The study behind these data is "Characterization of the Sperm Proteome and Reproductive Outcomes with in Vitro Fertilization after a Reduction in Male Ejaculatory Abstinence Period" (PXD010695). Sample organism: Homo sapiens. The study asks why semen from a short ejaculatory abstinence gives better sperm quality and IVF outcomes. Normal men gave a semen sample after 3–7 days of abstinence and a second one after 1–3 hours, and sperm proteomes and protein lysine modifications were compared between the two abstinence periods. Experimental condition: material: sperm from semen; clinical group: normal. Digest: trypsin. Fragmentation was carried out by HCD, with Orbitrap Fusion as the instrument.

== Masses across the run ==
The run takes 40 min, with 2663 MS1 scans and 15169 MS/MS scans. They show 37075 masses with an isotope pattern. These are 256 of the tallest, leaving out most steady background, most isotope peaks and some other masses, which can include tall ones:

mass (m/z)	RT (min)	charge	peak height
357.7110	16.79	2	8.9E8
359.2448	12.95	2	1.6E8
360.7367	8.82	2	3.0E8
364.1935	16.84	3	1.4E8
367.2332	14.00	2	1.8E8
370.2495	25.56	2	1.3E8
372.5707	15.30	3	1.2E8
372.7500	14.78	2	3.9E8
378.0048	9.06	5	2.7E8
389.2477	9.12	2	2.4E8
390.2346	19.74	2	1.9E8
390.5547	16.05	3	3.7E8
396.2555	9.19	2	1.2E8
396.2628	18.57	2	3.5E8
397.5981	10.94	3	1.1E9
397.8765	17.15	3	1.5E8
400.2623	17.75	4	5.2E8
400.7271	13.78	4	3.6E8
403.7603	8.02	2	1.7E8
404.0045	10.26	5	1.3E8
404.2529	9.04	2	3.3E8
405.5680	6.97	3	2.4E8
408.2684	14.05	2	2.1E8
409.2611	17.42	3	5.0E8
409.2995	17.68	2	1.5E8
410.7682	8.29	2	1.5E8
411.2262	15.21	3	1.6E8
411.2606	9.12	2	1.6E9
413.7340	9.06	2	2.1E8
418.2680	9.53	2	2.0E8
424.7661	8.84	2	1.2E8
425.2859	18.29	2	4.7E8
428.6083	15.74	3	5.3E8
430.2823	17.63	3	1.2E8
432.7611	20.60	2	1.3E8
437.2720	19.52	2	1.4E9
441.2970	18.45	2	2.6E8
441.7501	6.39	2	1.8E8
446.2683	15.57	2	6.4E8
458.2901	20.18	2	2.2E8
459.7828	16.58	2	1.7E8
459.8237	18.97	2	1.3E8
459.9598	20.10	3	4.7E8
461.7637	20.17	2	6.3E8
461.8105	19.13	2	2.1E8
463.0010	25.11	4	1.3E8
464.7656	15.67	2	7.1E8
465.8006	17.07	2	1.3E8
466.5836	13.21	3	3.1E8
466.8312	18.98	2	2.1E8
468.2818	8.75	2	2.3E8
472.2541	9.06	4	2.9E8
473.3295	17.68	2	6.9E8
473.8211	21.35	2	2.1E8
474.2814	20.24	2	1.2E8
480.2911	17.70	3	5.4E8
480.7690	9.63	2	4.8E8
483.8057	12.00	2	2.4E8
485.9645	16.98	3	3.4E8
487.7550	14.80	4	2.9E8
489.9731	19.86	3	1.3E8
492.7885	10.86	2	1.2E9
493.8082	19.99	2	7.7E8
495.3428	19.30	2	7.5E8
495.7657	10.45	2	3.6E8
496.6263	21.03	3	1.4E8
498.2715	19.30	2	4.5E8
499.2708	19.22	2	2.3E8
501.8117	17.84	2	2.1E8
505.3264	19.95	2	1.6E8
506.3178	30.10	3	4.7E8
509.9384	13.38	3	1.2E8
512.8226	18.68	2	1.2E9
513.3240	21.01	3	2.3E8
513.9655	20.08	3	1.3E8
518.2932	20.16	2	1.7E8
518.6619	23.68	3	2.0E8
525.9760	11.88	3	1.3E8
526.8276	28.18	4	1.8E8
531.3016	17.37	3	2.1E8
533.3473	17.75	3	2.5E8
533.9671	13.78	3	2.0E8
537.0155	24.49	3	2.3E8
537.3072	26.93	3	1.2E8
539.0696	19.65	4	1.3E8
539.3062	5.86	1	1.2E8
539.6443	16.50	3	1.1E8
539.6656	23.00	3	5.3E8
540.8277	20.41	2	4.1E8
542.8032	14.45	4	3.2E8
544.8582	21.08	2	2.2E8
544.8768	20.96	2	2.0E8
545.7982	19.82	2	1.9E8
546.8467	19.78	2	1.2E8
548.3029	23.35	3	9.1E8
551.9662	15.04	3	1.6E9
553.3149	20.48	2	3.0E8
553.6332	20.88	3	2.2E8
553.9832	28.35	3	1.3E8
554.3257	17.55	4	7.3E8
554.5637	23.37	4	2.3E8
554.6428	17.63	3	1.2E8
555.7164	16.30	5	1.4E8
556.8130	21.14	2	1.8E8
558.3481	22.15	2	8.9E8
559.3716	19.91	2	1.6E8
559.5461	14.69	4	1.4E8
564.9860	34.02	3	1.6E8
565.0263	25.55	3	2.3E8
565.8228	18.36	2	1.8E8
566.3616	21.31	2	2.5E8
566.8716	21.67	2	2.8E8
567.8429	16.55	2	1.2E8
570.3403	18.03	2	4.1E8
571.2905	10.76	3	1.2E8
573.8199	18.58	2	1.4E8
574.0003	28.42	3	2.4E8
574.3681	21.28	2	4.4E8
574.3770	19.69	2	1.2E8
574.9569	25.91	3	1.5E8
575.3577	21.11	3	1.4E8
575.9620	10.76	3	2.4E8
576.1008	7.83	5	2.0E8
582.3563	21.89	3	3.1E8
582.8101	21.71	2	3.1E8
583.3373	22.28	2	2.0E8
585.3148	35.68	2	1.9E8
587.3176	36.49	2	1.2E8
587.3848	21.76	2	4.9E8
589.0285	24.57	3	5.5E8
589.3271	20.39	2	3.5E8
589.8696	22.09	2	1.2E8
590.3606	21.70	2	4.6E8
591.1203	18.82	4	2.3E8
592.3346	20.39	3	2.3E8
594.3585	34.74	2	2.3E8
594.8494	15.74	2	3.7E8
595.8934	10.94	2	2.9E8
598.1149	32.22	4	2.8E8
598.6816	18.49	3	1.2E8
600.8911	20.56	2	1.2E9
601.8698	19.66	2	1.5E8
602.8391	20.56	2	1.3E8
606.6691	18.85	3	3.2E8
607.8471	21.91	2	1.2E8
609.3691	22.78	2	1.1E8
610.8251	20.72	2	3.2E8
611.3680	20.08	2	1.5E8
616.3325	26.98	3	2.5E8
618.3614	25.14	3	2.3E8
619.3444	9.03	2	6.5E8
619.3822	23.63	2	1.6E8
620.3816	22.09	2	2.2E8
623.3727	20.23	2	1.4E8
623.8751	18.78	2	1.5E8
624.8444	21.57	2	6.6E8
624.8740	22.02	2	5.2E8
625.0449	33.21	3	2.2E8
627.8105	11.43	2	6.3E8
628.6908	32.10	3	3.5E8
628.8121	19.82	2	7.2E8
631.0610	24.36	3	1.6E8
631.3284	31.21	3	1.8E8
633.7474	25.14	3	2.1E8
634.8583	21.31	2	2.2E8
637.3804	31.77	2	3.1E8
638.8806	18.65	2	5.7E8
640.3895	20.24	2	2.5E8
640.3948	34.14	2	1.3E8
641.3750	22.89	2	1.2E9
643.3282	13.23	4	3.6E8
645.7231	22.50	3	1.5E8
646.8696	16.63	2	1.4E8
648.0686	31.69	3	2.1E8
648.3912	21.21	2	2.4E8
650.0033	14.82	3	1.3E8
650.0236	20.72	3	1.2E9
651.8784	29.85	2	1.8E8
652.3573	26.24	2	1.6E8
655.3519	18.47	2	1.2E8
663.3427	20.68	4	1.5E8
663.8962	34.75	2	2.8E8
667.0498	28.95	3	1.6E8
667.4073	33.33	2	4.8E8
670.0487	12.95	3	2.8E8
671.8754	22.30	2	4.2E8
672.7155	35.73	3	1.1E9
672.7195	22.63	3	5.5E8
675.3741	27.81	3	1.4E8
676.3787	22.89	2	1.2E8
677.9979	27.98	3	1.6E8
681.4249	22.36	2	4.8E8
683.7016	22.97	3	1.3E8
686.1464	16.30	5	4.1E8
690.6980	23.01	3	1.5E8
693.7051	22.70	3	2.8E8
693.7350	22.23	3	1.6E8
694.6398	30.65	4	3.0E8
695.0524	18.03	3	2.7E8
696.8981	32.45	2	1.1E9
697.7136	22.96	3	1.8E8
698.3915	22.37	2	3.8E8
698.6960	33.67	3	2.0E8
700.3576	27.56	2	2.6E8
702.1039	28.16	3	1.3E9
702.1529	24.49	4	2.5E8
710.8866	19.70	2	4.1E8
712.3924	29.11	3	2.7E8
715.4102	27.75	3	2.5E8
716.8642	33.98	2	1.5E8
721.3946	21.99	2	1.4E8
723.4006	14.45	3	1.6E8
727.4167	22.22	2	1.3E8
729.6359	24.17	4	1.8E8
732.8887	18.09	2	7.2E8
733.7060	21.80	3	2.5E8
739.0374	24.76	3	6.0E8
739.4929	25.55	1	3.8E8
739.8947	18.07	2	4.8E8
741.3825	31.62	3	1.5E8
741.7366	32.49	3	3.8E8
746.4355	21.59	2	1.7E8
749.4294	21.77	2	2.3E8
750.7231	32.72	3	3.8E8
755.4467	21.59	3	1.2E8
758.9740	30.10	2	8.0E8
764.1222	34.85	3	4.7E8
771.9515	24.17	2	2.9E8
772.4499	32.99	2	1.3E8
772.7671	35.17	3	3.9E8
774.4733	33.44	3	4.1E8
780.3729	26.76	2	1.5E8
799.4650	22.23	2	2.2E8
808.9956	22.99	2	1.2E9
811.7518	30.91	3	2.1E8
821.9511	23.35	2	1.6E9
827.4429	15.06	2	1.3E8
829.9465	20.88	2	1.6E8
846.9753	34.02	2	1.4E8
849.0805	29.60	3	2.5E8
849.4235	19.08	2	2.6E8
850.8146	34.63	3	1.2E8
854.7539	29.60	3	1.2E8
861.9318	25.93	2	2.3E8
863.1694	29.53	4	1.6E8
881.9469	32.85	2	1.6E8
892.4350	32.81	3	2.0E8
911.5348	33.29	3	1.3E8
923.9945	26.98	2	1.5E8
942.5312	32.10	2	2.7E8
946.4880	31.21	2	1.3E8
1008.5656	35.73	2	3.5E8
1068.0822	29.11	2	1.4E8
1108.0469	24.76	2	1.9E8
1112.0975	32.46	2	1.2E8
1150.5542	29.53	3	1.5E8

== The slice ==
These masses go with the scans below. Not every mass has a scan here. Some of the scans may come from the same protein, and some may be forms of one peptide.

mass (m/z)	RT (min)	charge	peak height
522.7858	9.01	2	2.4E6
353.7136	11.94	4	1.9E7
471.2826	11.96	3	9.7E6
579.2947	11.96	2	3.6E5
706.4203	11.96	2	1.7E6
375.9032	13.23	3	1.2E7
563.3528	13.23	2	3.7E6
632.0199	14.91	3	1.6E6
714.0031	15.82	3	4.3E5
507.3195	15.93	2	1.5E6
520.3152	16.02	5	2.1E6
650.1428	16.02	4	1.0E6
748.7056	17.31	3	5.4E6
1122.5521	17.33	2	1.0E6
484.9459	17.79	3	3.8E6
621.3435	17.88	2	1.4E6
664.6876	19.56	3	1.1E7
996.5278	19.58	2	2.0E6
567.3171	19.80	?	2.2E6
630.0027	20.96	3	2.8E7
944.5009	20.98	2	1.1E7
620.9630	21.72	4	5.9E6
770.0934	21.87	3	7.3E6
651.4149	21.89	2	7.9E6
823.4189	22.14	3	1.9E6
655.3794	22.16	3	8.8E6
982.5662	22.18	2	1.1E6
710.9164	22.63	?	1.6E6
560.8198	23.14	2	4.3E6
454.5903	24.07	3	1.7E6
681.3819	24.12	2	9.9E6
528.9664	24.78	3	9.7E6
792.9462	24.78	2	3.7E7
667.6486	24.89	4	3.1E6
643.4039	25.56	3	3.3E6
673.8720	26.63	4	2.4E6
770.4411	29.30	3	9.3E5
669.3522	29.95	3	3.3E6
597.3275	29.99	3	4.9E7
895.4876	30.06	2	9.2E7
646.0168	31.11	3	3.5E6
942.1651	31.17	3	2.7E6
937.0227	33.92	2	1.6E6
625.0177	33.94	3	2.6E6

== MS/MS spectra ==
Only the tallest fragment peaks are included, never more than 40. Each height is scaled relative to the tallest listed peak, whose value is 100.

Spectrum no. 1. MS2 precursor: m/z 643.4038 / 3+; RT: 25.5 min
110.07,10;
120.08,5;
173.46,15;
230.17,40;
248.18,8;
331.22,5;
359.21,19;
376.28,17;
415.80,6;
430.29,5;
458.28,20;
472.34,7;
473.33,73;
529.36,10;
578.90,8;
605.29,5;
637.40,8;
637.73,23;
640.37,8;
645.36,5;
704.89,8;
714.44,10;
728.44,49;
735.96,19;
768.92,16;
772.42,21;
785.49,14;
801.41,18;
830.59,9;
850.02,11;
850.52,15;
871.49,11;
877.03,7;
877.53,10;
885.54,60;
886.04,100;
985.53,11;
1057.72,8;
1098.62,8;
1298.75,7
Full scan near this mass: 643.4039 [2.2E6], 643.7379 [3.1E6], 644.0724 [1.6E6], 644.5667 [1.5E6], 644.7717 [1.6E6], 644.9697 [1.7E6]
Rank 1: [TMT6plex]-EVWQVNLK[TMT6plex]PK[TMT6plex]
How sure: secure, 99%
Source protein: Insulin receptor substrate 2 (IRS2, Q9Y4H2)
Annotation: y2 473.33, b8²⁺ 728.44, intact tag 230.17, precursor-NH3³⁺ 637.73, b4 772.42, b2 458.28, b1 359.21, y8²⁺ 735.96, y1 376.28, y9²⁺ 785.49, b5 871.49, b6 985.53, y5²⁺ 529.36, y3 830.59, y5 1057.72, precursor-H2O³⁺ 637.40, y6²⁺ 578.90, b7 1098.62, y4²⁺ 472.34, y3²⁺ 415.80, a2 430.29, a1 331.22

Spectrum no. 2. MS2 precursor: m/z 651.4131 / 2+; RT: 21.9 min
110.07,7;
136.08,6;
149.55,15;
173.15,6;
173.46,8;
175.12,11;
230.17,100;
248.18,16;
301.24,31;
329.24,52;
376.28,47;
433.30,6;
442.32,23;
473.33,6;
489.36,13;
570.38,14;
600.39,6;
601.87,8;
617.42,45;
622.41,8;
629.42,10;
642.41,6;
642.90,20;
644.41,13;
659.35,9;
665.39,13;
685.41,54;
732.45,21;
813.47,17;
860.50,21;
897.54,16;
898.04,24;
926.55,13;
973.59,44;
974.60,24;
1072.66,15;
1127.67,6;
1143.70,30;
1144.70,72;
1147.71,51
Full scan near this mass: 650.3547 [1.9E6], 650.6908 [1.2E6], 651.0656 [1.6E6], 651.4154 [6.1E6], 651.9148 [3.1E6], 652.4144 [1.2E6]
Rank 1: [TMT6plex]-VLQDQLK[TMT6plex]
How sure: secure, 99%
Source protein: Golgi membrane protein 1 (GOLM1, Q8NBJ4)
Annotation: intact tag 230.17, b4 685.41, b1 329.24, y1 376.28, y3 617.42, y6 973.59, a1 301.24, b2 442.32, y4 732.45, y5 860.50, precursor-NH3²⁺ 642.90, b5 813.47, b3 570.38, y2 489.36, b6 926.55, precursor-H2O²⁺ 642.41, y3-NH3 600.39

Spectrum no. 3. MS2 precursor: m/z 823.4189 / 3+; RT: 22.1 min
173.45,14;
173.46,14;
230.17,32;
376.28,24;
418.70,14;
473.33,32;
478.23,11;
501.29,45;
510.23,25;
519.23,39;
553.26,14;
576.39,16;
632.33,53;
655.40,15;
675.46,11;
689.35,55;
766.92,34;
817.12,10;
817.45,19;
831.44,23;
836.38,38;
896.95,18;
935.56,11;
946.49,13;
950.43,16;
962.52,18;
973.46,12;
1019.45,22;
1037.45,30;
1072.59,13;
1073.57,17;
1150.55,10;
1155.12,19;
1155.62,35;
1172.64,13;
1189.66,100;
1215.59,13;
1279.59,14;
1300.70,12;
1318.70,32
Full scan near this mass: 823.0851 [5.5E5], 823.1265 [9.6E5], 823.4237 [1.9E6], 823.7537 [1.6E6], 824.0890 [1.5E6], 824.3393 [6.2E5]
Rank 1: [TMT6plex]-DGVMGM[Oxidation]NSIEPAK[TMT6plex]ETTTNV
How sure: probable, 90%
Source protein: Solute carrier family 2, facilitated glucose transporter member 14 (SLC2A14, Q8TDB8)
Annotation: y9 1189.66, b5 689.35, b4 632.33, b3 501.29, b6 836.38, y10 1318.70, intact tag 230.17, b8 1037.45, b8-H2O 1019.45, b7 950.43, int. EPAK[TMT6plex] 655.40, b10 1279.59, y9-NH3 1172.64, b10-CH4SO 1215.59, y10-H2O 1300.70, b8-CH4SO 973.46, b9 1150.55

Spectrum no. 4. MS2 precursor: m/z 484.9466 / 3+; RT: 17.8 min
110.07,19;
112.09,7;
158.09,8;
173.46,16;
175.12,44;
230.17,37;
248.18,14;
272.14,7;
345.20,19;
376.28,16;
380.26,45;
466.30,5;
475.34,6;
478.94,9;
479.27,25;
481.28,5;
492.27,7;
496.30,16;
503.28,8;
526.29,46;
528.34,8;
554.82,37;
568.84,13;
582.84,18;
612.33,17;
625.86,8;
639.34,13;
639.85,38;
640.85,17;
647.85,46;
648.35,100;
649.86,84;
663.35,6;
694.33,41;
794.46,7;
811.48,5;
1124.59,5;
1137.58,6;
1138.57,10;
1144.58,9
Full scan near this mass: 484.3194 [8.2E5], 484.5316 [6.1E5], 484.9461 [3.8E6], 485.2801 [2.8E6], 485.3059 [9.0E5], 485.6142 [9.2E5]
Rank 1: [TMT6plex]-DFSDK[TMT6plex]INR
How sure: secure, 99%
Source protein: Programmed cell death 6-interacting protein (PDCD6IP, Q8WUM4)
Annotation: b5²⁺ 526.29, y4²⁺ 380.26, y1 175.12, b4 694.33, b7²⁺ 639.85, intact tag 230.17, y7²⁺ 554.82, precursor-NH3³⁺ 479.27, b1 345.20, b6²⁺ 582.84, precursor-H2O³⁺ 478.94, y1-NH3 158.09, R-NH3 immonium 112.09, b2 492.27, y2-NH3 272.14, y6²⁺ 481.28

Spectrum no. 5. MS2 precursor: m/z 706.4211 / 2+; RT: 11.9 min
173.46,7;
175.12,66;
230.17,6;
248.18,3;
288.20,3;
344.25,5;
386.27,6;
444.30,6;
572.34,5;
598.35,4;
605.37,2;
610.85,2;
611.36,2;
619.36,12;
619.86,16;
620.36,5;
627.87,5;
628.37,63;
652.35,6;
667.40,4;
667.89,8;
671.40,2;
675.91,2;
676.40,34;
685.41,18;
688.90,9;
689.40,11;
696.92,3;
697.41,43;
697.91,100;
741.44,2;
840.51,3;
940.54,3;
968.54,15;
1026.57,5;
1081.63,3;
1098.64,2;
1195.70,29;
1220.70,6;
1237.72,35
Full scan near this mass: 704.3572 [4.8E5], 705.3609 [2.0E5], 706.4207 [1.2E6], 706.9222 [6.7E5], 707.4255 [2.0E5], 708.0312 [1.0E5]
Rank 1: [TMT6plex]-RGEVPAELRR
How sure: secure, 99%
Source protein: NSFL1 cofactor p47 (NSFL1C, Q9UNZ2)
Annotation: precursor-NH3²⁺ 697.91, y1 175.12, precursor-H2O²⁺ 697.41, b9 1237.72, b9²⁺ 13C 619.86, b7 968.54, b9²⁺ 619.36, y3 444.30, intact tag 230.17, b1 386.27, b9-NH3 1220.70, y9 1026.57, b3 572.34, a7 940.54, y7 840.51, b8 1081.63, b9-NH3²⁺ 13C 611.36, b9-NH3²⁺ 610.85, b4 671.40, y6 741.44

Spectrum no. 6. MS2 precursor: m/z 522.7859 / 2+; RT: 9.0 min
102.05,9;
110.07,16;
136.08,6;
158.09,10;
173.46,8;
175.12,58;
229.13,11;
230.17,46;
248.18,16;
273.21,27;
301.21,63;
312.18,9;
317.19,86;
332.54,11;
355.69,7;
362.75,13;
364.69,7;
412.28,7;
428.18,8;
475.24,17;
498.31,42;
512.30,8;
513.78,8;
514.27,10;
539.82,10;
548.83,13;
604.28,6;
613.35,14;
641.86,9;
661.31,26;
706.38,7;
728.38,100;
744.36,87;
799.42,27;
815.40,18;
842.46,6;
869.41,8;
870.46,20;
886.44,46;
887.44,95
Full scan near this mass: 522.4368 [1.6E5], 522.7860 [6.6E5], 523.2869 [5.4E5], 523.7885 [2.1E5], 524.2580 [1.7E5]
Rank 1: [TMT6plex]-APNTDAAR
How sure: secure, 99%
Source protein: Zinc finger protein 185 (ZNF185, O15231)
Annotation: b5 728.38, y7 744.36, y3 317.19, b1 301.21, y1 175.12, intact tag 230.17, b6 799.42, a1 273.21, b7 870.46, b4 613.35, y2-NH3 229.13, y1-NH3 158.09, precursor-NH3²⁺ 514.27, precursor-H2O²⁺ 513.78, int. PNTD 428.18, b3 512.30, a7 842.46

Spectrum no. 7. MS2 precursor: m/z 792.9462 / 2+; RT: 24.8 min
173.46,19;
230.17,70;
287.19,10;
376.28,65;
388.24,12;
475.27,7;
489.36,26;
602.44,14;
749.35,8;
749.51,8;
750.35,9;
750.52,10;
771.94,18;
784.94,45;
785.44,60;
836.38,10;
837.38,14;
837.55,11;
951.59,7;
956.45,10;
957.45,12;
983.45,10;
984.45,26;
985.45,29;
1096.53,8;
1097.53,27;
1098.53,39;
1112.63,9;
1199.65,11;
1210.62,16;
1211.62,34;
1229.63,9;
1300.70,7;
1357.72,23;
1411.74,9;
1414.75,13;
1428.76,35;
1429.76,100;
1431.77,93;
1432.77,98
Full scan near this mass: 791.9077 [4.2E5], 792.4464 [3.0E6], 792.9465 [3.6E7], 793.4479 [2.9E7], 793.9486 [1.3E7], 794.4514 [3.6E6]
Rank 1: [TMT6plex]-GTSC[Carbamidomethyl]NSFLLK[TMT6plex]
How sure: secure, 99%
Source protein: Cocaine- and amphetamine-regulated transcript protein (CARTPT, Q16568)
Annotation: intact tag 230.17, y1 376.28, y2 489.36, y3 602.44, b2 388.24, b1 287.19, b7 983.45, b6 836.38, y4 749.51, b5 749.35, b8 1096.53, b3 475.27

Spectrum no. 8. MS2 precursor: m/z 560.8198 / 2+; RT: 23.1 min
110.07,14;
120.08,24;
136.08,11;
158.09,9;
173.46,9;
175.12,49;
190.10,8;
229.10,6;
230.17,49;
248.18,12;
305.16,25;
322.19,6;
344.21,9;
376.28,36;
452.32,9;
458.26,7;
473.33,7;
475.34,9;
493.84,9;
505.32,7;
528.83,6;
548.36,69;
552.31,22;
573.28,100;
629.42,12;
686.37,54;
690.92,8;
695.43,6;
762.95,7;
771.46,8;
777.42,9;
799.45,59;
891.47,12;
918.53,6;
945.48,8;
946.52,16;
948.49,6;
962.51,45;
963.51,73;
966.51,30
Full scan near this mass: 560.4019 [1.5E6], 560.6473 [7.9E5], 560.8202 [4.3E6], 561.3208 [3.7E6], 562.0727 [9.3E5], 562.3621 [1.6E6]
Rank 1: [TMT6plex]-NNDLLFR
How sure: secure, 99%
Source protein: Unconventional myosin-Ic (MYO1C, O00159) (or a close relative)
Annotation: b3 573.28, y4 548.36, b5 799.45, b4 686.37, y1 175.12, intact tag 230.17, y2-NH3 305.16, F immonium 120.08, precursor-NH3²⁺ 552.31, b6 946.52, y6 777.42, y1-NH3 158.09, b1 344.21, a5 771.46, b2 458.26, a6 918.53, y2 322.19

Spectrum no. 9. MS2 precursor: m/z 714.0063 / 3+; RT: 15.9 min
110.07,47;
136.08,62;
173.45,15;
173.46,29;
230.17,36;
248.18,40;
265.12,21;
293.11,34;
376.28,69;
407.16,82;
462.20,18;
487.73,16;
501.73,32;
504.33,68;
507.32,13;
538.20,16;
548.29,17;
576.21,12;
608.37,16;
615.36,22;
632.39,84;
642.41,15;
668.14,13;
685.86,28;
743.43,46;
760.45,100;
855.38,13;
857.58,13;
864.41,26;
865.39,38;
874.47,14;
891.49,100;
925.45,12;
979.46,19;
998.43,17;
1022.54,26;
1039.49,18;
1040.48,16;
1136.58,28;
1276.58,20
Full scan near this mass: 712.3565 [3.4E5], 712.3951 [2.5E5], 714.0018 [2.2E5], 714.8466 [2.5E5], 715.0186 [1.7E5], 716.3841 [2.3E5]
Rank 1: [TMT6plex]-NN[Deamidated]AYGDHVNDSDTMK[TMT6plex]
How sure: uncertain, 50%
Also possible: [TMT6plex]-N[Deamidated]NAYGDHVNDSDTMK[TMT6plex] - uncertain, 45%
Source protein: Uncharacterized protein CXorf66 (CXorf66, Q5JRM2)
Annotation for the first candidate: int. N[Deamidated]AYG 407.16, y1 376.28, Y immonium 136.08, H immonium 110.07, b6 865.39, intact tag 230.17, b7²⁺ 501.73, y7 1039.49, y3 608.37, y2 507.32, y6 925.45

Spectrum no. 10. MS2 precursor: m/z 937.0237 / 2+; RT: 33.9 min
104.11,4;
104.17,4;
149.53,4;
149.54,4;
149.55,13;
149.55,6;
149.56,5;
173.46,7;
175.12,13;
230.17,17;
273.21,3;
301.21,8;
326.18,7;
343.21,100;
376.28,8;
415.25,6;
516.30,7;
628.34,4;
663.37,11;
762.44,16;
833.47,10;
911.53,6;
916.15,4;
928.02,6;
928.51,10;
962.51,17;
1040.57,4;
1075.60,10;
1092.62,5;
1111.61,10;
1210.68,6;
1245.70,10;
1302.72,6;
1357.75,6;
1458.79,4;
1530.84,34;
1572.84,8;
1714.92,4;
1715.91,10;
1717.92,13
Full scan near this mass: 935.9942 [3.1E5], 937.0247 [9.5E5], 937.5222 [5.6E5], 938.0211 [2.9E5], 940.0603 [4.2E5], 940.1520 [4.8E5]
Rank 1: [TMT6plex]-ANTFVAELK[Acetyl]GLDPAR
How sure: probable, 90%
Source protein: Malate dehydrogenase, mitochondrial (MDH2, P40926)
Annotation: y3 343.21, b12 1530.84, intact tag 230.17, b7 962.51, b5 762.44, y1 175.12, b4 663.37, precursor-NH3²⁺ 928.51, b6 833.47, b8 1075.60, b9 1245.70, y10 1111.61, b1 301.21, y14 1572.84, y3-NH3 326.18, b3 516.30, y11 1210.68, y12 1357.75, b10 1302.72, b2 415.25, y8 911.53, precursor-H2O²⁺ 928.02, y13 1458.79, y9 1040.57, y6 628.34, a1 273.21

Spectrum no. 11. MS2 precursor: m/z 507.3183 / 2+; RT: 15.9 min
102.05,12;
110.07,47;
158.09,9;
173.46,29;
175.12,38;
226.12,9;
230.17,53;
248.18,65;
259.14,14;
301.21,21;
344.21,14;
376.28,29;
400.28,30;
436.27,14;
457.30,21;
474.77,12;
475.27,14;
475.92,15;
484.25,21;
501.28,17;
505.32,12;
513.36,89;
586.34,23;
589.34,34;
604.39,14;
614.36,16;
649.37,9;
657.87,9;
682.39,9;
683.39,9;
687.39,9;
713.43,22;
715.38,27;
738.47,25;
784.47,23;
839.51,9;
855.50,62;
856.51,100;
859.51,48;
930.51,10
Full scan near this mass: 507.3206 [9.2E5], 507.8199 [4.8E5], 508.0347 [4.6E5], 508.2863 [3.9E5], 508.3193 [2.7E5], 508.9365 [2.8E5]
Rank 1: [TMT6plex]-AVLPQTR
How sure: secure, 99%
Source protein: Disintegrin and metalloproteinase domain-containing protein 9 (ADAM9, Q13443)
Annotation: b3 513.36, intact tag 230.17, y1 175.12, b2 400.28, b5 738.47, y6 713.43, y4-NH3 484.25, b1 301.21, y4 501.28, y5 614.36, y2-NH3 259.14, b6 839.51, y1-NH3 158.09

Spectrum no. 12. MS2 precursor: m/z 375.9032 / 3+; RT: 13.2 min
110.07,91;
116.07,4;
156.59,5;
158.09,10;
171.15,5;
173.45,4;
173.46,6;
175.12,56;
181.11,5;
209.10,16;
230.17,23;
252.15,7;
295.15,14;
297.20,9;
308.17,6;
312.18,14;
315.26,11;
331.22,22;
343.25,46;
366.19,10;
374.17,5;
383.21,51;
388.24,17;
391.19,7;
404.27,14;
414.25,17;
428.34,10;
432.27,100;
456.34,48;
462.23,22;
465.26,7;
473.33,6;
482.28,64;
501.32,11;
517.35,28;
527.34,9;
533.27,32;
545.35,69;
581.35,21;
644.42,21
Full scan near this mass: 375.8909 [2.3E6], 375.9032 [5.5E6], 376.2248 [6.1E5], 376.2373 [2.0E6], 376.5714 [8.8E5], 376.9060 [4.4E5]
Rank 1: [TMT6plex]-TTIVVAHR
How sure: secure, 99%
Source protein: ATP-binding cassette sub-family B member 6 (ABCB6, Q9NP58) (or a close relative)
Annotation: b2 432.27, H immonium 110.07, b3 545.35, y4 482.28, y1 175.12, y3 383.21, a3 517.35, intact tag 230.17, b1 331.22, y5 581.35, b4 644.42, b2-H2O 414.25, int. AH 209.10, a2 404.27, y2-NH3 295.15, y2 312.18, y3-NH3 366.19, y1-NH3 158.09, b3-H2O 527.34, y4-NH3 465.26, int. VAH 308.17, int. AH-CO 181.11, y2²⁺ 156.59

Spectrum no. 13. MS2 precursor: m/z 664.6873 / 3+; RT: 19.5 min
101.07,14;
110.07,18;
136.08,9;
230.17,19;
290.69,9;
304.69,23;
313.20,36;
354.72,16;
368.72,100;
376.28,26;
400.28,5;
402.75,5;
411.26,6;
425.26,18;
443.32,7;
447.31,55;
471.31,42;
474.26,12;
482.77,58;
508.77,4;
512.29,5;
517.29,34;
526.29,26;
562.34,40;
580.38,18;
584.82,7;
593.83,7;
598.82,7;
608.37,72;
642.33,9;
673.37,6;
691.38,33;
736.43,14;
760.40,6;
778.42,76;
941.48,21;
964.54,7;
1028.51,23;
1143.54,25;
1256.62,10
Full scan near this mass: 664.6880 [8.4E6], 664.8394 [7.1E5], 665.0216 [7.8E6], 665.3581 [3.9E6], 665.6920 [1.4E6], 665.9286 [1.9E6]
Rank 1: [TMT6plex]-LGAHQLDSYSEDAK[TMT6plex]
How sure: secure, 99%
Source protein: Prostasin (PRSS8, Q16651)
Annotation: b5²⁺ 368.72, y5 778.42, b4 608.37, b7²⁺ 482.77, y2 447.31, b3 471.31, y3 562.34, b8-H2O²⁺ 517.29, y4 691.38, b8²⁺ 526.29, y1 376.28, y8 1143.54, b4²⁺ 304.69, y7 1028.51, y6 941.48, intact tag 230.17, b6²⁺ 425.26, a4 580.38, H immonium 110.07, b5 736.43, Q immonium 101.07, b7-NH3²⁺ 474.26, y9 1256.62, b10-H2O²⁺ 642.33, Y immonium 136.08, b9-H2O²⁺ 598.82, a3 443.32, b7 964.54, y5-H2O 760.40, y4-H2O 673.37, b2 400.28

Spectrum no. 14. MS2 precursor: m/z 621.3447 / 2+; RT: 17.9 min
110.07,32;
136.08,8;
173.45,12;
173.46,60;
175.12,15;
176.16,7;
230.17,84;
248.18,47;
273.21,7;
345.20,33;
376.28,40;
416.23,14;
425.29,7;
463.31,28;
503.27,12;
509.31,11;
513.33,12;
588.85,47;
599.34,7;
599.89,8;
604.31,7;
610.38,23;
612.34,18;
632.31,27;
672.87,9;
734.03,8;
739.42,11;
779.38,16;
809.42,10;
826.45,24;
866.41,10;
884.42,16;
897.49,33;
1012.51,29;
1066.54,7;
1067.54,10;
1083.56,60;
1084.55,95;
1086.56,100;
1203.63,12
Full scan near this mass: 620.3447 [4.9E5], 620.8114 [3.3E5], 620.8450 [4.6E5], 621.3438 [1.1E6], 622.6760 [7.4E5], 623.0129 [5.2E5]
Rank 1: [TMT6plex]-DASEFSK[TMT6plex]
How sure: secure, 99%
Source protein: Intraflagellar transport protein 80 homolog (IFT80, Q9P2H3)
Annotation: intact tag 230.17, y1 376.28, y6 897.49, b1 345.20, y2 463.31, b4 632.31, y5 826.45, y3 610.38, precursor-H2O²⁺ 612.34, b5 779.38, b2 416.23, b3 503.27, y4 739.42, y5-NH3 809.42, b6 866.41, a4 604.31

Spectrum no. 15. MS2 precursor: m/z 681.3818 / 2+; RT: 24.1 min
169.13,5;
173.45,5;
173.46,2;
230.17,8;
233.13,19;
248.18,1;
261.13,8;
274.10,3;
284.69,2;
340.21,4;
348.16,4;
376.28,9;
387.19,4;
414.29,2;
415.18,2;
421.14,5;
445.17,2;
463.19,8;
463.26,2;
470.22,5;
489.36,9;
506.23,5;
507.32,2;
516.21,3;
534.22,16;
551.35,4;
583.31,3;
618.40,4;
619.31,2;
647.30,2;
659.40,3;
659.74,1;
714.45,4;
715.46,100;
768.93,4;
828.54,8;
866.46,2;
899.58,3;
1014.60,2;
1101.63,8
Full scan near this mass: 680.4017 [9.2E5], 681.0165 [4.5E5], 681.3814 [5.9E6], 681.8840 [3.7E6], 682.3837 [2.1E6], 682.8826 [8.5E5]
Rank 1: M[Oxidation]ISDAIPELK[TMT6plex]
How sure: secure, 99%
Source protein: Malate dehydrogenase, mitochondrial (MDH2, P40926)
Annotation: y4 715.46, a2 233.13, b5 534.22, y1 376.28, y2 489.36, b2 261.13, b4 463.19, intact tag 230.17, y5 828.54, y8 1101.63, a5 506.23, b5-CH4SO 470.22, b3 348.16, int. ISDA 387.19, y3 618.40, y6 899.58, int. SDA 274.10, b5-H2O 516.21, b6-CH4SO 583.31, a6 619.31, b4-H2O 445.17, y7 1014.60, b6 647.30

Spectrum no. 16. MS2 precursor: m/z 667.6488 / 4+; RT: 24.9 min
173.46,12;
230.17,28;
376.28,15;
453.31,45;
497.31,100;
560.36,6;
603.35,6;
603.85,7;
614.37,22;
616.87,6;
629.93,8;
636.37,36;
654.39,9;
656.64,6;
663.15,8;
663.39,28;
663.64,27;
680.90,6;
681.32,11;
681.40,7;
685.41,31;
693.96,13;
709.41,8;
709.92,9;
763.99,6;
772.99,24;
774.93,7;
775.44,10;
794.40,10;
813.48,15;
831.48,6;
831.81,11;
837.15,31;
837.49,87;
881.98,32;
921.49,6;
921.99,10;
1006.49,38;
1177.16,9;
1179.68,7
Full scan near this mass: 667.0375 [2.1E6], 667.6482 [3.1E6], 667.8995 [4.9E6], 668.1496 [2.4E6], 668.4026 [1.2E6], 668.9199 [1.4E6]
Rank 1: [TMT6plex]-GLVDK[TMT6plex]FNQGMVDTAK[TMT6plex]K[TMT6plex]
How sure: secure, 99%
Source protein: Protein disulfide isomerase CRELD2 (CRELD2, Q6UXH1)
Annotation: y4²⁺ 453.31, b12²⁺ 881.98, y12³⁺ 685.41, precursor-NH3⁴⁺ 663.39, intact tag 230.17, precursor-NH3⁴⁺ 13C 663.64, b4 614.37, y1 376.28, y10²⁺ 775.44, y8²⁺ 654.39, b9²⁺ 13C 709.92, precursor-H2O⁴⁺ 663.15, b9²⁺ 709.41, b8²⁺ 13C 681.40, b10²⁺ 774.93, b7²⁺ 616.87, b8²⁺ 680.90, y6²⁺ 560.36

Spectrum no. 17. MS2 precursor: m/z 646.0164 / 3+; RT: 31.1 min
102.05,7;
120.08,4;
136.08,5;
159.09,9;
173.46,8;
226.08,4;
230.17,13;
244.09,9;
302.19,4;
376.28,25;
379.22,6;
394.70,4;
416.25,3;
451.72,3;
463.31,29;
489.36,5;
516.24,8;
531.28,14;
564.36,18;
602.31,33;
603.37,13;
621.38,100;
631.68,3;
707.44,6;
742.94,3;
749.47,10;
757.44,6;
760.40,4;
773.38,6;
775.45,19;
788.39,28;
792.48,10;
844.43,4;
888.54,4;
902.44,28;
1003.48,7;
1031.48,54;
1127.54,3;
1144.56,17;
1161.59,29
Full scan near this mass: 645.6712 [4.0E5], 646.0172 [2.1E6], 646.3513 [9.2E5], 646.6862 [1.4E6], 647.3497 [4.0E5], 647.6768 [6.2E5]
Rank 1: unassigned

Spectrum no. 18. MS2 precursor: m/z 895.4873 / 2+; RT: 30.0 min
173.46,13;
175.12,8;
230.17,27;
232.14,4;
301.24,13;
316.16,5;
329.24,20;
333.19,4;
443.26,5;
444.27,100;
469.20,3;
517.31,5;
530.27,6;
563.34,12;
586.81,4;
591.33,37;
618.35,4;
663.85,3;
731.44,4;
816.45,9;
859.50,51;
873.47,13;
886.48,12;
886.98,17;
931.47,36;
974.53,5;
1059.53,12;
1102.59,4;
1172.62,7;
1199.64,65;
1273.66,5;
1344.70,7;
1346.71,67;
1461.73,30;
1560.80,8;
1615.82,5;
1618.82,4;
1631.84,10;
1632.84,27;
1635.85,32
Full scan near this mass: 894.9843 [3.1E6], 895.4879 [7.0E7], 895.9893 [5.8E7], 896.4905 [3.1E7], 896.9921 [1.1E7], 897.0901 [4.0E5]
Rank 1: [TMT6plex]-VDFPQDQLTALTGR
How sure: secure, 99%
Source protein: Malate dehydrogenase, mitochondrial (MDH2, P40926)
Annotation: b2 444.27, y12 1346.71, y11 1199.64, y8 859.50, b3 591.33, b6 931.47, y13 1461.73, intact tag 230.17, b1 329.24, precursor-NH3²⁺ 886.98, a1 301.24, precursor-H2O²⁺ 886.48, a3 563.34, b7 1059.53, b5 816.45, y1 175.12, b8 1172.62, b10 1344.70, y9 974.53, b9 1273.66, y5 517.31, y3-NH3 316.16, y10 1102.59, y3 333.19, y6 618.35, y7 731.44, y2 232.14, int. PQDQ 469.20

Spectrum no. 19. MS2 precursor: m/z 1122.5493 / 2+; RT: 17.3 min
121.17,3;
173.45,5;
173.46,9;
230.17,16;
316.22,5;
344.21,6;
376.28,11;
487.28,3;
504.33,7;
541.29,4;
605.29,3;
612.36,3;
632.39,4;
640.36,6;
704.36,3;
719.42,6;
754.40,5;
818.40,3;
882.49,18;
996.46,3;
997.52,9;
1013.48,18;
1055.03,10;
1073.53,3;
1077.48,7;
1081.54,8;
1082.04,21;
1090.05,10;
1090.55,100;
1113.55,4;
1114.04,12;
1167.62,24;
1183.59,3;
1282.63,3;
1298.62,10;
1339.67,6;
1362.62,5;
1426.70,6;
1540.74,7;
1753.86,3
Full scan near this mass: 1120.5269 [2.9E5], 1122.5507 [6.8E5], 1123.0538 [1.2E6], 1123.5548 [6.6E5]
Rank 1: [TMT6plex]-NM[Oxidation]NVNSGDGIDYSQQK[TMT6plex]
How sure: secure, 99%
Source protein: Isoform 2 of Parkin coregulated gene protein (PACRG, Q96M98-2)
Annotation: precursor-CH4SO²⁺ 1090.55, y8 1167.62, y5 882.49, b8-CH4SO 1013.48, intact tag 230.17, precursor-NH3²⁺ 1114.04, y1 376.28, b11-CH4SO 1298.62, y6 997.52, y12 1540.74, y2 504.33, b8 1077.48, y11 1426.70, y4 719.42, b4-CH4SO 640.36, b1 344.21, y10 1339.67, b11 1362.62, a1 316.22, b5-CH4SO 754.40, b3-CH4SO 541.29, precursor-H2O²⁺ 1113.55, y3 632.39, b5 818.40, b10-CH4SO 1183.59, b4 704.36, y14 1753.86, y9 1282.63, b3 605.29

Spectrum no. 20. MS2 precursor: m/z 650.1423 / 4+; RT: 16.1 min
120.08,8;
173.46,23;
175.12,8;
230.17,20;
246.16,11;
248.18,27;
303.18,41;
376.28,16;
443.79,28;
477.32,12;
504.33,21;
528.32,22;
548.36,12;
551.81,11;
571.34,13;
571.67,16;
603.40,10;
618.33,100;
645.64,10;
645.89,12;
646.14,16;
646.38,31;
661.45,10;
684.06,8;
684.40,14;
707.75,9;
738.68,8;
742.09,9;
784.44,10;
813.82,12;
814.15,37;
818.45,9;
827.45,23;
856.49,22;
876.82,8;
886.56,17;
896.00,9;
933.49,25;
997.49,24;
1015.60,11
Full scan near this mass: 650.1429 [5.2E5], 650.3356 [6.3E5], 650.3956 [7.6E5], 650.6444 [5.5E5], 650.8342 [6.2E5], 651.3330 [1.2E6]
Rank 1: [TMT6plex]-AIK[TMT6plex]DHSK[TMT6plex]DEPQLATK[TMT6plex]
How sure: secure, 99%
Source protein: Uncharacterized protein C1orf185 (C1orf185, Q5T7R7)
Annotation: b11³⁺ 646.38, b4²⁺ 443.79, b9²⁺ 856.49, b8³⁺ 528.32, intact tag 230.17, y6 886.56, b9³⁺ 13C 571.67, y1 376.28, precursor-NH3⁴⁺ 13C 646.14, b12³⁺ 13C 684.40, b9³⁺ 571.34, y2 477.32, y3 548.36, precursor-NH3⁴⁺ 645.89, y7 1015.60, precursor-H2O⁴⁺ 645.64, y4 661.45, b13³⁺ 707.75, b12³⁺ 684.06

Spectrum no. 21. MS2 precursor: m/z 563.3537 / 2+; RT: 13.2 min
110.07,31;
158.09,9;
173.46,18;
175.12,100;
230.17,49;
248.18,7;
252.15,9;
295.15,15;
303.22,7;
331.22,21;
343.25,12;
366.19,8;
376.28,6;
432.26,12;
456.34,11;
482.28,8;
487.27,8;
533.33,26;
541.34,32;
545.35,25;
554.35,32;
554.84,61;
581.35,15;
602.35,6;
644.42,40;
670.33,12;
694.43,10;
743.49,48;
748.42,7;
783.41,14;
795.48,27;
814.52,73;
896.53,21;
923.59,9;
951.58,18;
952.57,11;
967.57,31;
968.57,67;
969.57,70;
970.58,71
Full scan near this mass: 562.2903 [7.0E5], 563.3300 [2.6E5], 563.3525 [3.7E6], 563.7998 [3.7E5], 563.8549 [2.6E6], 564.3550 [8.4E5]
Same neutral mass as scan 12, in a different charge state and at about the same time. Recurring here: that scan's b1, b2, b3, b4, y1, y4 and y5.
Rank 1: [TMT6plex]-TTIVVAHR
How sure: secure, 99%
Source protein: ATP-binding cassette sub-family B member 6 (ABCB6, Q9NP58) (or a close relative)
Annotation: y1 175.12, b6 814.52, precursor-NH3²⁺ 554.84, intact tag 230.17, b5 743.49, b4 644.42, precursor-H2O²⁺ 554.35, H immonium 110.07, y7 795.48, b3 545.35, b1 331.22, b7 951.58, y5 581.35, y2-NH3 295.15, b2 432.26, y6 694.43, y1-NH3 158.09, a7 923.59, y3-NH3 366.19, y4 482.28, a1 303.22

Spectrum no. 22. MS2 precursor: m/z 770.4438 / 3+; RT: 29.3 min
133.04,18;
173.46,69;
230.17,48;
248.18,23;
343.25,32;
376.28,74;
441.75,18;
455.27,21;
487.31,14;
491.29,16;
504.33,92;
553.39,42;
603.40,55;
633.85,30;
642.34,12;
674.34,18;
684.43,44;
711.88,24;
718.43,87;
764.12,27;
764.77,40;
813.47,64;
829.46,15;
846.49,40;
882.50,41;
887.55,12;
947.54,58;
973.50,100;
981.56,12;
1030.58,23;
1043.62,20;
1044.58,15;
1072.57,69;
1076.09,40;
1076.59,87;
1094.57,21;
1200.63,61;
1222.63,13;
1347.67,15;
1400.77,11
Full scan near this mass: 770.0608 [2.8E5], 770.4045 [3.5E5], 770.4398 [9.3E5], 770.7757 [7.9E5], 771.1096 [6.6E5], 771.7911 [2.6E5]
Rank 1: no peptide assigned

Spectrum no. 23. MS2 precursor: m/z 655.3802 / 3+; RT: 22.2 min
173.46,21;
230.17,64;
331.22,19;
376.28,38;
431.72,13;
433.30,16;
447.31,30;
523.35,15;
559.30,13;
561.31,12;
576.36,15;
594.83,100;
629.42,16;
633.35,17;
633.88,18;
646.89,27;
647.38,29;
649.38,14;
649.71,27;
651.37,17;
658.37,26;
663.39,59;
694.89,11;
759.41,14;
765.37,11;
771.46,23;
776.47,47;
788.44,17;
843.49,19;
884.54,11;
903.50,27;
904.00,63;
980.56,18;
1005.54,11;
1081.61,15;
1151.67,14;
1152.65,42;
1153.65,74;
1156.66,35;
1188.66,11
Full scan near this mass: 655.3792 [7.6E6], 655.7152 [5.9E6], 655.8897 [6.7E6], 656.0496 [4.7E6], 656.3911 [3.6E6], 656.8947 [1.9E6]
Rank 1: [TMT6plex]-TYRPLVNDISEAK[TMT6plex]
How sure: secure, 99%
Source protein: Uncharacterized protein CXorf66 (CXorf66, Q5JRM2)
Annotation: b8²⁺ 594.83, intact tag 230.17, y4 663.39, y5 776.47, y1 376.28, y2 447.31, precursor-NH3³⁺ 649.71, b1 331.22, b5-NH3 843.49, b9²⁺ 651.37, b3-NH3 633.35, y3 576.36, precursor-H2O³⁺ 649.38, b11²⁺ 759.41, b10²⁺ 694.89, y7 1005.54, b8 1188.66

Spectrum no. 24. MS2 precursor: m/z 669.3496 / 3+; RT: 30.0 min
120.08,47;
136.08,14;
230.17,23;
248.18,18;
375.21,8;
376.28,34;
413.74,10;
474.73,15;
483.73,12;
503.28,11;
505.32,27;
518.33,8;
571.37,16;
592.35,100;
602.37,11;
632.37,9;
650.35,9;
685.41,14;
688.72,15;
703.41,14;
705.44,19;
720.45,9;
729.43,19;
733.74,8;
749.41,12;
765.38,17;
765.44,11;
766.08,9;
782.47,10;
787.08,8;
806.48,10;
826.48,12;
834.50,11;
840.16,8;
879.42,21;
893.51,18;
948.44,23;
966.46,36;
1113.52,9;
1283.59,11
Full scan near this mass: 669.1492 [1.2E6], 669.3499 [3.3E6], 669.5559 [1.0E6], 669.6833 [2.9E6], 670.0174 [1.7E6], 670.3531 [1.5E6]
Rank 1: [TMT6plex]-LC[Carbamidomethyl]FDNSFSTISEK[TMT6plex]
How sure: secure, 99%
Source protein: Transmembrane emp24 domain-containing protein 1 (TMED1, Q13445)
Annotation: y3 592.35, F immonium 120.08, b6 966.46, y1 376.28, y2 505.32, intact tag 230.17, b6-H2O 948.44, b5 879.42, y4 705.44, y6 893.51, b4 765.38, b2 503.28, b9-H2O 1283.59, y5 806.48, b3 650.35, b7 1113.52

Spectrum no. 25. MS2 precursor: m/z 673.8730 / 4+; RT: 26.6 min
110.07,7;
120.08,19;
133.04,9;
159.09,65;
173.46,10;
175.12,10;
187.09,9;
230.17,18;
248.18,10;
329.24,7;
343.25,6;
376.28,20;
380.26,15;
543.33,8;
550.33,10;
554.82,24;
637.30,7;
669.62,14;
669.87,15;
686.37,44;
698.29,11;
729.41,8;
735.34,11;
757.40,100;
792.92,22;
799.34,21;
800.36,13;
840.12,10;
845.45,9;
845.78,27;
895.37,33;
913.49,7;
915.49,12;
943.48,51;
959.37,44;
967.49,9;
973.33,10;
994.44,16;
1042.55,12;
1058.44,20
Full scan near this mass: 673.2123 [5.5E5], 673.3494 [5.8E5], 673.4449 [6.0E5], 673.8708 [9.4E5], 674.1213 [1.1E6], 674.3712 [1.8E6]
Relative to scan 4, this peptide measures about 1239.64 Da heavier. The peaks in common include scan 4's y1, y4²⁺ and y7²⁺.
Rank 1: [TMT6plex]-YDEYVNVK[TMT6plex]DFSDK[TMT6plex]INR
How sure: probable, 90%
Source protein: Programmed cell death 6-interacting protein (PDCD6IP, Q8WUM4)
Annotation: y7²⁺ 554.82, b9²⁺ 792.92, F immonium 120.08, intact tag 230.17, y4²⁺ 380.26, precursor-NH3⁴⁺ 13C 669.87, precursor-NH3⁴⁺ 669.62, b15³⁺ 840.12, y1 175.12, b12²⁺ 967.49, b3 637.30

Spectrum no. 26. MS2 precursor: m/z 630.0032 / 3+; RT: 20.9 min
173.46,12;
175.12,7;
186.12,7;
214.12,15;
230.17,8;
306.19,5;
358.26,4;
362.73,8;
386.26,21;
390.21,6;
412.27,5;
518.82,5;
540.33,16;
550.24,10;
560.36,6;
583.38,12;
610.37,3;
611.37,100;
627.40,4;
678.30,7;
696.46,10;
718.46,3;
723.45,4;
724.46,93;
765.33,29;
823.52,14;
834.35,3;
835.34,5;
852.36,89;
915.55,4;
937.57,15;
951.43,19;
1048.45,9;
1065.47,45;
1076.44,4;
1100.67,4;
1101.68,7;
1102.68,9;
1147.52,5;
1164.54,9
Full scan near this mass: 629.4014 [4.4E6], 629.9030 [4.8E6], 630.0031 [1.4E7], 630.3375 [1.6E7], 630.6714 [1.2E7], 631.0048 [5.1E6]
Rank 1: [TMT6plex]-GVPGAIVNVSSQC[Carbamidomethyl]SQR
How sure: secure, 99%
Source protein: L-xylulose reductase (DCXR, Q7Z4W1)
Annotation: b5 611.37, b6 724.46, y7 852.36, y9 1065.47, y6 765.33, b2 386.26, y8 951.43, b4 540.33, int. VN 214.12, b8 937.57, b7 823.52, a5 583.38, y4 550.24, a6 696.46, y9-NH3 1048.45, y10 1164.54, intact tag 230.17, y5 678.30, int. VN-CO 186.12, y1 175.12, y3 390.21, y7-NH3 835.34, y10-NH3 1147.52, a2 358.26, y7-H2O 834.35

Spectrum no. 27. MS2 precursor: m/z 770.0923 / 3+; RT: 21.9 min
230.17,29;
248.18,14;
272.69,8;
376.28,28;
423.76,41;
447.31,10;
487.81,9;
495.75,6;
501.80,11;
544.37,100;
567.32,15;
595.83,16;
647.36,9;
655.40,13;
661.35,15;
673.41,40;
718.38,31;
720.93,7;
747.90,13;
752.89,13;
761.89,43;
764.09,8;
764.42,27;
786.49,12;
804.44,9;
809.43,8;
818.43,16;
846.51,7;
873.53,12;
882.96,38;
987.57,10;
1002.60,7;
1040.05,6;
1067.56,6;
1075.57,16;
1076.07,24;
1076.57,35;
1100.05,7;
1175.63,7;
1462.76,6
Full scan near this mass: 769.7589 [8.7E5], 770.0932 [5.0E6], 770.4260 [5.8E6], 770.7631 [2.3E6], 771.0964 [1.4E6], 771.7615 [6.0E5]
Rank 1: [TMT6plex]-SGK[TMT6plex]DGVMGMNSIEPAK[TMT6plex]
How sure: secure, 99%
Source protein: Solute carrier family 2, facilitated glucose transporter member 14 (SLC2A14, Q8TDB8)
Annotation: y3 544.37, b11²⁺ 761.89, b4²⁺ 423.76, y4 673.41, b13²⁺ 882.96, b10²⁺ 718.38, intact tag 230.17, y1 376.28, precursor-NH3³⁺ 764.42, b8²⁺ 595.83, b12²⁺ 818.43, b9²⁺ 661.35, b7²⁺ 567.32, b11-H2O²⁺ 752.89, y4-H2O 655.40, y5 786.49, y6 873.53, b6²⁺ 501.80, y7 987.57, y2 447.31, b12-H2O²⁺ 809.43, precursor-H2O³⁺ 764.09, y3²⁺ 272.69, b4 846.51, b6 1002.60, y9 1175.63, y12 1462.76

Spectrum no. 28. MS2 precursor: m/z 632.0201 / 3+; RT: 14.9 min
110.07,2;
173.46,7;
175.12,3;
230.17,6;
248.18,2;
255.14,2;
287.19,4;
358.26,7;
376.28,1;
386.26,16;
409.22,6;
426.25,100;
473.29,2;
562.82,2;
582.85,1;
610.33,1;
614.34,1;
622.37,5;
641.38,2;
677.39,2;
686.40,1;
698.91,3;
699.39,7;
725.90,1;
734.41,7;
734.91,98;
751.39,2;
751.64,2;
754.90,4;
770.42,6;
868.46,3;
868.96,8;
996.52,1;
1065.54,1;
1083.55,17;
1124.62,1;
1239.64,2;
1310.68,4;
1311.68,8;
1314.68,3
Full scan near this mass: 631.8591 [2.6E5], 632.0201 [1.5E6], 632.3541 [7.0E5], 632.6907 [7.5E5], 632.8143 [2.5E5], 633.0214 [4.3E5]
Rank 1: [TMT6plex]-GVPGTEPEK[TMT6plex]DPGPR
How sure: secure, 99%
Source protein: Biogenesis of lysosome-related organelles complex 1 subunit 3 (BLOC1S3, Q6QNY0)
Annotation: y4 426.25, b10²⁺ 734.91, b2 386.26, a2 358.26, int. PEK[TMT6plex]D 699.39, b6 770.42, intact tag 230.17, y4-NH3 409.22, b1 287.19, y12²⁺ 754.90, y1 175.12, y2-NH3 255.14, y8²⁺ 562.82, int. K[TMT6plex]D 473.29, b9²⁺ 677.39, b5 641.38, y8 1124.62, b8 996.52, b10-H2O²⁺ 725.90

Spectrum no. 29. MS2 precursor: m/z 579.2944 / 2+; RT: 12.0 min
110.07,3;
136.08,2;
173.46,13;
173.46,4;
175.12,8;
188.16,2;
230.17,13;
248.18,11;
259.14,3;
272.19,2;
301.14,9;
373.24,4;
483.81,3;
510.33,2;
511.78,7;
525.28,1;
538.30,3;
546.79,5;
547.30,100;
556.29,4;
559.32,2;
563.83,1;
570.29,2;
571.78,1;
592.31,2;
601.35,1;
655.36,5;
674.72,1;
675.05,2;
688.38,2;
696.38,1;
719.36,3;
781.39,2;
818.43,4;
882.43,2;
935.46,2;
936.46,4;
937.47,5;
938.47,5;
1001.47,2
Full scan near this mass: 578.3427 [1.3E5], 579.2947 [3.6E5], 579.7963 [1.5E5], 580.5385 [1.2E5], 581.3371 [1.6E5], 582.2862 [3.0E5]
Rank 1: [TMT6plex]-M[Oxidation]NEVYTR
How sure: probable, 90%
Source protein: Centrosomal protein of 70 kDa (CEP70, Q8NHQ1)
Annotation: precursor-CH4SO²⁺ 547.30, intact tag 230.17, y1 175.12, b4-CH4SO 655.36, b5-CH4SO 818.43, b3-CH4SO 556.29, y2-NH3 259.14, b4 719.36, y4 538.30, Y immonium 136.08, y6 781.39, b5 882.43, precursor-H2O²⁺ 570.29

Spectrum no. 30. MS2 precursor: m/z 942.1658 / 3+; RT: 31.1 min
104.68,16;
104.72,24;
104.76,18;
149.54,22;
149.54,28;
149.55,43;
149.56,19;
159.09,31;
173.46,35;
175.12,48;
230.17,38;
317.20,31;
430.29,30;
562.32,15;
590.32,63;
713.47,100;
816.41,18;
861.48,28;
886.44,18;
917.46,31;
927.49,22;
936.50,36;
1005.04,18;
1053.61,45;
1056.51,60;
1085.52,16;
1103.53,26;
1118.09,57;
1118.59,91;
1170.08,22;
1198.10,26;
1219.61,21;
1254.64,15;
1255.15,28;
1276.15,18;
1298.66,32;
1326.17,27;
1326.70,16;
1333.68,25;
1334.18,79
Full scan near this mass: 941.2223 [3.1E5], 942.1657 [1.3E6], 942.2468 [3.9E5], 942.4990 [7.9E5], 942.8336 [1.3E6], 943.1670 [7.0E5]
Rank 1: [TMT6plex]-SLC[Carbamidomethyl]PETWPTWAGRPQDGVAVLVR
How sure: secure, 99%
Source protein: Unconventional myosin-Ic (MYO1C, O00159)
Annotation: y7 713.47, y20²⁺ 13C 1118.59, b3 590.32, b16²⁺ 1056.51, y20²⁺ 1118.09, y1 175.12, y10 1053.61, intact tag 230.17, W immonium 159.09, b1 317.20, b6 917.46, b2 430.29, y22²⁺ 13C 1255.15, y16²⁺ 861.48, y21²⁺ 1198.10, b7 1103.53, b19²⁺ 1170.08, b20²⁺ 1219.61, b21²⁺ 1276.15, b5 816.41, y18²⁺ 1005.04, b13²⁺ 886.44, b7-H2O 1085.52, a3 562.32, y22²⁺ 1254.64

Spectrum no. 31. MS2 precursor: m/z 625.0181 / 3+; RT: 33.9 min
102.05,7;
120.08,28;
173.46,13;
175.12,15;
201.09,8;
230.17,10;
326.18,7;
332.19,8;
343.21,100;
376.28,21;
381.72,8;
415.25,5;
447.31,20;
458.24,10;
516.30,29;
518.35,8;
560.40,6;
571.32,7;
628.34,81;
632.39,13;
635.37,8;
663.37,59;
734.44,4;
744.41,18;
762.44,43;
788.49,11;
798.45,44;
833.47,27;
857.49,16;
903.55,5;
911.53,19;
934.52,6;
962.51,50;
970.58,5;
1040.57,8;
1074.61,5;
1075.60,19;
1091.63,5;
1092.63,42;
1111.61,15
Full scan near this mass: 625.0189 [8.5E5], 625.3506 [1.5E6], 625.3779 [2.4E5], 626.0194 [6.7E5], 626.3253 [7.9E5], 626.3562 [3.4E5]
Same neutral mass as scan 10, in a different charge state and at about the same time. Recurring here: scan 10's b7, b8, y1, y3, y6, y8, y9 and y10.
Rank 1: [TMT6plex]-ANTFVAELK[Acetyl]GLDPAR
How sure: probable, 90%
Source protein: Malate dehydrogenase, mitochondrial (MDH2, P40926)
Annotation: y3 343.21, y6 628.34, b4 663.37, b7 962.51, y7 798.45, b5 762.44, b3 516.30, F immonium 120.08, b6 833.47, b8 1075.60, y8 911.53, y1 175.12, y10 1111.61, y4 458.24, intact tag 230.17, int. AE 201.09, y9 1040.57, a4 635.37, y3-NH3 326.18, y5 571.32, E immonium 102.05, a7 934.52, b2 415.25, a5 734.44

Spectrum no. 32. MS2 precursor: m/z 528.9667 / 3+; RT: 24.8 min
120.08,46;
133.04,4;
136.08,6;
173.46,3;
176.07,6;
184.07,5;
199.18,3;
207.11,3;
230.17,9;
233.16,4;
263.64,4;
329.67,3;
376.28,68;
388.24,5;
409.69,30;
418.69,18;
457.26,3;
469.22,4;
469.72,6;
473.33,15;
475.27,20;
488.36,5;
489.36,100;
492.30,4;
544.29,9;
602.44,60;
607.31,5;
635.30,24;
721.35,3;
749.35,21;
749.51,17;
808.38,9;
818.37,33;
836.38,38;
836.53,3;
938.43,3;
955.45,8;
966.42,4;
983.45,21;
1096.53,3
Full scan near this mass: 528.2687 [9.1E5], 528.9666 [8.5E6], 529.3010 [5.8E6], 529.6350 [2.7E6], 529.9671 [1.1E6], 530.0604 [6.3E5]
The same neutral mass as scan 7, at another charge and at about the same time. Recurring here: that scan's b5, b6, b7, b8, y1, y2, y3 and y4.
Rank 1: [TMT6plex]-GTSC[Carbamidomethyl]NSFLLK[TMT6plex]
How sure: secure, 99%
Source protein: Cocaine- and amphetamine-regulated transcript protein (CARTPT, Q16568)
Annotation: y2 489.36, y1 376.28, y3 602.44, F immonium 120.08, b6 836.38, b6-H2O 818.37, b4 635.30, b7 983.45, b5 749.35, b3 475.27, y4 749.51, a6 808.38, intact tag 230.17, a7 955.45, a4 607.31, b2 388.24, b7-NH3 966.42, C(cam) immonium 133.04, b3-H2O 457.26, a5 721.35, b8 1096.53

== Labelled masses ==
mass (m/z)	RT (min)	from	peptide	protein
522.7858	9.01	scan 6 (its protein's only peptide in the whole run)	[TMT6plex]-APNTDAAR	ZNF185 (rests on one peptide)
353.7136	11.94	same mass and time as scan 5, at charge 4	[TMT6plex]-RGEVPAELRR	NSFL1C
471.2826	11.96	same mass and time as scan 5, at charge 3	[TMT6plex]-RGEVPAELRR	NSFL1C
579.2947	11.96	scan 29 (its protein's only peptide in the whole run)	[TMT6plex]-M[Oxidation]NEVYTR	CEP70 (rests on one peptide)
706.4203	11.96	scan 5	[TMT6plex]-RGEVPAELRR	NSFL1C
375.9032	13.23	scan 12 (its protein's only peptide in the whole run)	[TMT6plex]-TTIVVAHR	ABCB6 (or a close relative) (rests on one peptide)
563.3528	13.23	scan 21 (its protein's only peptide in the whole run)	[TMT6plex]-TTIVVAHR	ABCB6 (or a close relative) (rests on one peptide)
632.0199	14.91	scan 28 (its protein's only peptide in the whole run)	[TMT6plex]-GVPGTEPEK[TMT6plex]DPGPR	BLOC1S3 (rests on one peptide)
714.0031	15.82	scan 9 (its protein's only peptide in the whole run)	[TMT6plex]-NN[Deamidated]AYGDHVNDSDTMK[TMT6plex] (site uncertain)	CXorf66 (rests on one peptide)
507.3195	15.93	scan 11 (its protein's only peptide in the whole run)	[TMT6plex]-AVLPQTR	ADAM9 (rests on one peptide)
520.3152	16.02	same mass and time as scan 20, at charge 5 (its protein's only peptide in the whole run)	[TMT6plex]-AIK[TMT6plex]DHSK[TMT6plex]DEPQLATK[TMT6plex]	C1orf185 (rests on one peptide)
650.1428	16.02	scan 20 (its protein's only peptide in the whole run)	[TMT6plex]-AIK[TMT6plex]DHSK[TMT6plex]DEPQLATK[TMT6plex]	C1orf185 (rests on one peptide)
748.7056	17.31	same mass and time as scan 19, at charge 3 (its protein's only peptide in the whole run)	[TMT6plex]-NM[Oxidation]NVNSGDGIDYSQQK[TMT6plex]	PACRG (rests on one peptide)
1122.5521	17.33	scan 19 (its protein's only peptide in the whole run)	[TMT6plex]-NM[Oxidation]NVNSGDGIDYSQQK[TMT6plex]	PACRG (rests on one peptide)
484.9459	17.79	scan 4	[TMT6plex]-DFSDK[TMT6plex]INR	PDCD6IP
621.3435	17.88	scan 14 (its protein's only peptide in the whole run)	[TMT6plex]-DASEFSK[TMT6plex]	IFT80 (rests on one peptide)
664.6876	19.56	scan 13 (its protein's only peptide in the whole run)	[TMT6plex]-LGAHQLDSYSEDAK[TMT6plex]	PRSS8 (rests on one peptide)
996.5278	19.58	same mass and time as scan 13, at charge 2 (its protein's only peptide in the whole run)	[TMT6plex]-LGAHQLDSYSEDAK[TMT6plex]	PRSS8 (rests on one peptide)
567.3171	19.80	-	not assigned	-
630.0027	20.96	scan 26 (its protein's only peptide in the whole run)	[TMT6plex]-GVPGAIVNVSSQC[Carbamidomethyl]SQR	DCXR (rests on one peptide)
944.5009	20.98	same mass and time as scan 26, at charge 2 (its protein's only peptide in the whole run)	[TMT6plex]-GVPGAIVNVSSQC[Carbamidomethyl]SQR	DCXR (rests on one peptide)
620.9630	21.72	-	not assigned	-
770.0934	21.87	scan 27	[TMT6plex]-SGK[TMT6plex]DGVMGMNSIEPAK[TMT6plex]	SLC2A14
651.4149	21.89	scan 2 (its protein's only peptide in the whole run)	[TMT6plex]-VLQDQLK[TMT6plex]	GOLM1 (rests on one peptide)
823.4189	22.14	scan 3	[TMT6plex]-DGVMGM[Oxidation]NSIEPAK[TMT6plex]ETTTNV	SLC2A14
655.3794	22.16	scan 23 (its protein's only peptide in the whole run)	[TMT6plex]-TYRPLVNDISEAK[TMT6plex]	CXorf66 (rests on one peptide)
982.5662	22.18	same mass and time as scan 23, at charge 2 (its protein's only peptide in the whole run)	[TMT6plex]-TYRPLVNDISEAK[TMT6plex]	CXorf66 (rests on one peptide)
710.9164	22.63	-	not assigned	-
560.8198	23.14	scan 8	[TMT6plex]-NNDLLFR	MYO1C (or a close relative)
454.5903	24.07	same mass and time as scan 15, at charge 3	M[Oxidation]ISDAIPELK[TMT6plex]	MDH2
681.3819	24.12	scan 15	M[Oxidation]ISDAIPELK[TMT6plex]	MDH2
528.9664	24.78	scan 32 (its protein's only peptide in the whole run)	[TMT6plex]-GTSC[Carbamidomethyl]NSFLLK[TMT6plex]	CARTPT (rests on one peptide)
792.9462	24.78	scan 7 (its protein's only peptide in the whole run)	[TMT6plex]-GTSC[Carbamidomethyl]NSFLLK[TMT6plex]	CARTPT (rests on one peptide)
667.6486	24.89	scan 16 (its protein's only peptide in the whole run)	[TMT6plex]-GLVDK[TMT6plex]FNQGMVDTAK[TMT6plex]K[TMT6plex]	CRELD2 (rests on one peptide)
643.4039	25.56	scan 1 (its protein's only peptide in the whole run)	[TMT6plex]-EVWQVNLK[TMT6plex]PK[TMT6plex]	IRS2 (rests on one peptide)
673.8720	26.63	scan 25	[TMT6plex]-YDEYVNVK[TMT6plex]DFSDK[TMT6plex]INR	PDCD6IP
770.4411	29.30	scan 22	not assigned	-
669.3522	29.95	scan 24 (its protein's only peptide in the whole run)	[TMT6plex]-LC[Carbamidomethyl]FDNSFSTISEK[TMT6plex]	TMED1 (rests on one peptide)
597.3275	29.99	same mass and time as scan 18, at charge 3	[TMT6plex]-VDFPQDQLTALTGR	MDH2
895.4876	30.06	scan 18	[TMT6plex]-VDFPQDQLTALTGR	MDH2
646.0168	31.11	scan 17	not assigned	-
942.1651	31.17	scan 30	[TMT6plex]-SLC[Carbamidomethyl]PETWPTWAGRPQDGVAVLVR	MYO1C
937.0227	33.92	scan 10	[TMT6plex]-ANTFVAELK[Acetyl]GLDPAR	MDH2
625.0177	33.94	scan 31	[TMT6plex]-ANTFVAELK[Acetyl]GLDPAR	MDH2

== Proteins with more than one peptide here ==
- Scans 3 and 27: 2 peptides of Solute carrier family 2, facilitated glucose transporter member 14 (SLC2A14, Q8TDB8). These scans cover residues 499-520 of its 520 residues.
- Scans 4 and 25: 2 peptides of Programmed cell death 6-interacting protein (PDCD6IP, Q8WUM4). These scans cover residues 291-306 of its 868 residues.
- Scans 8 and 30: 2 peptides of Unconventional myosin-Ic (MYO1C, O00159). These scans cover residues 562-568 and 677-699 of its 1063 residues. 1 of the peptides could also come from a close relative.
- Scans 9 and 23: 2 peptides of Uncharacterized protein CXorf66 (CXorf66, Q5JRM2). These scans cover residues 278-290 and 317-331 of its 361 residues.
- Scans 10, 15, 18 and 31: 3 peptides of Malate dehydrogenase, mitochondrial (MDH2, P40926). These scans cover residues 177-191, 216-229 and 315-324 of its 338 residues.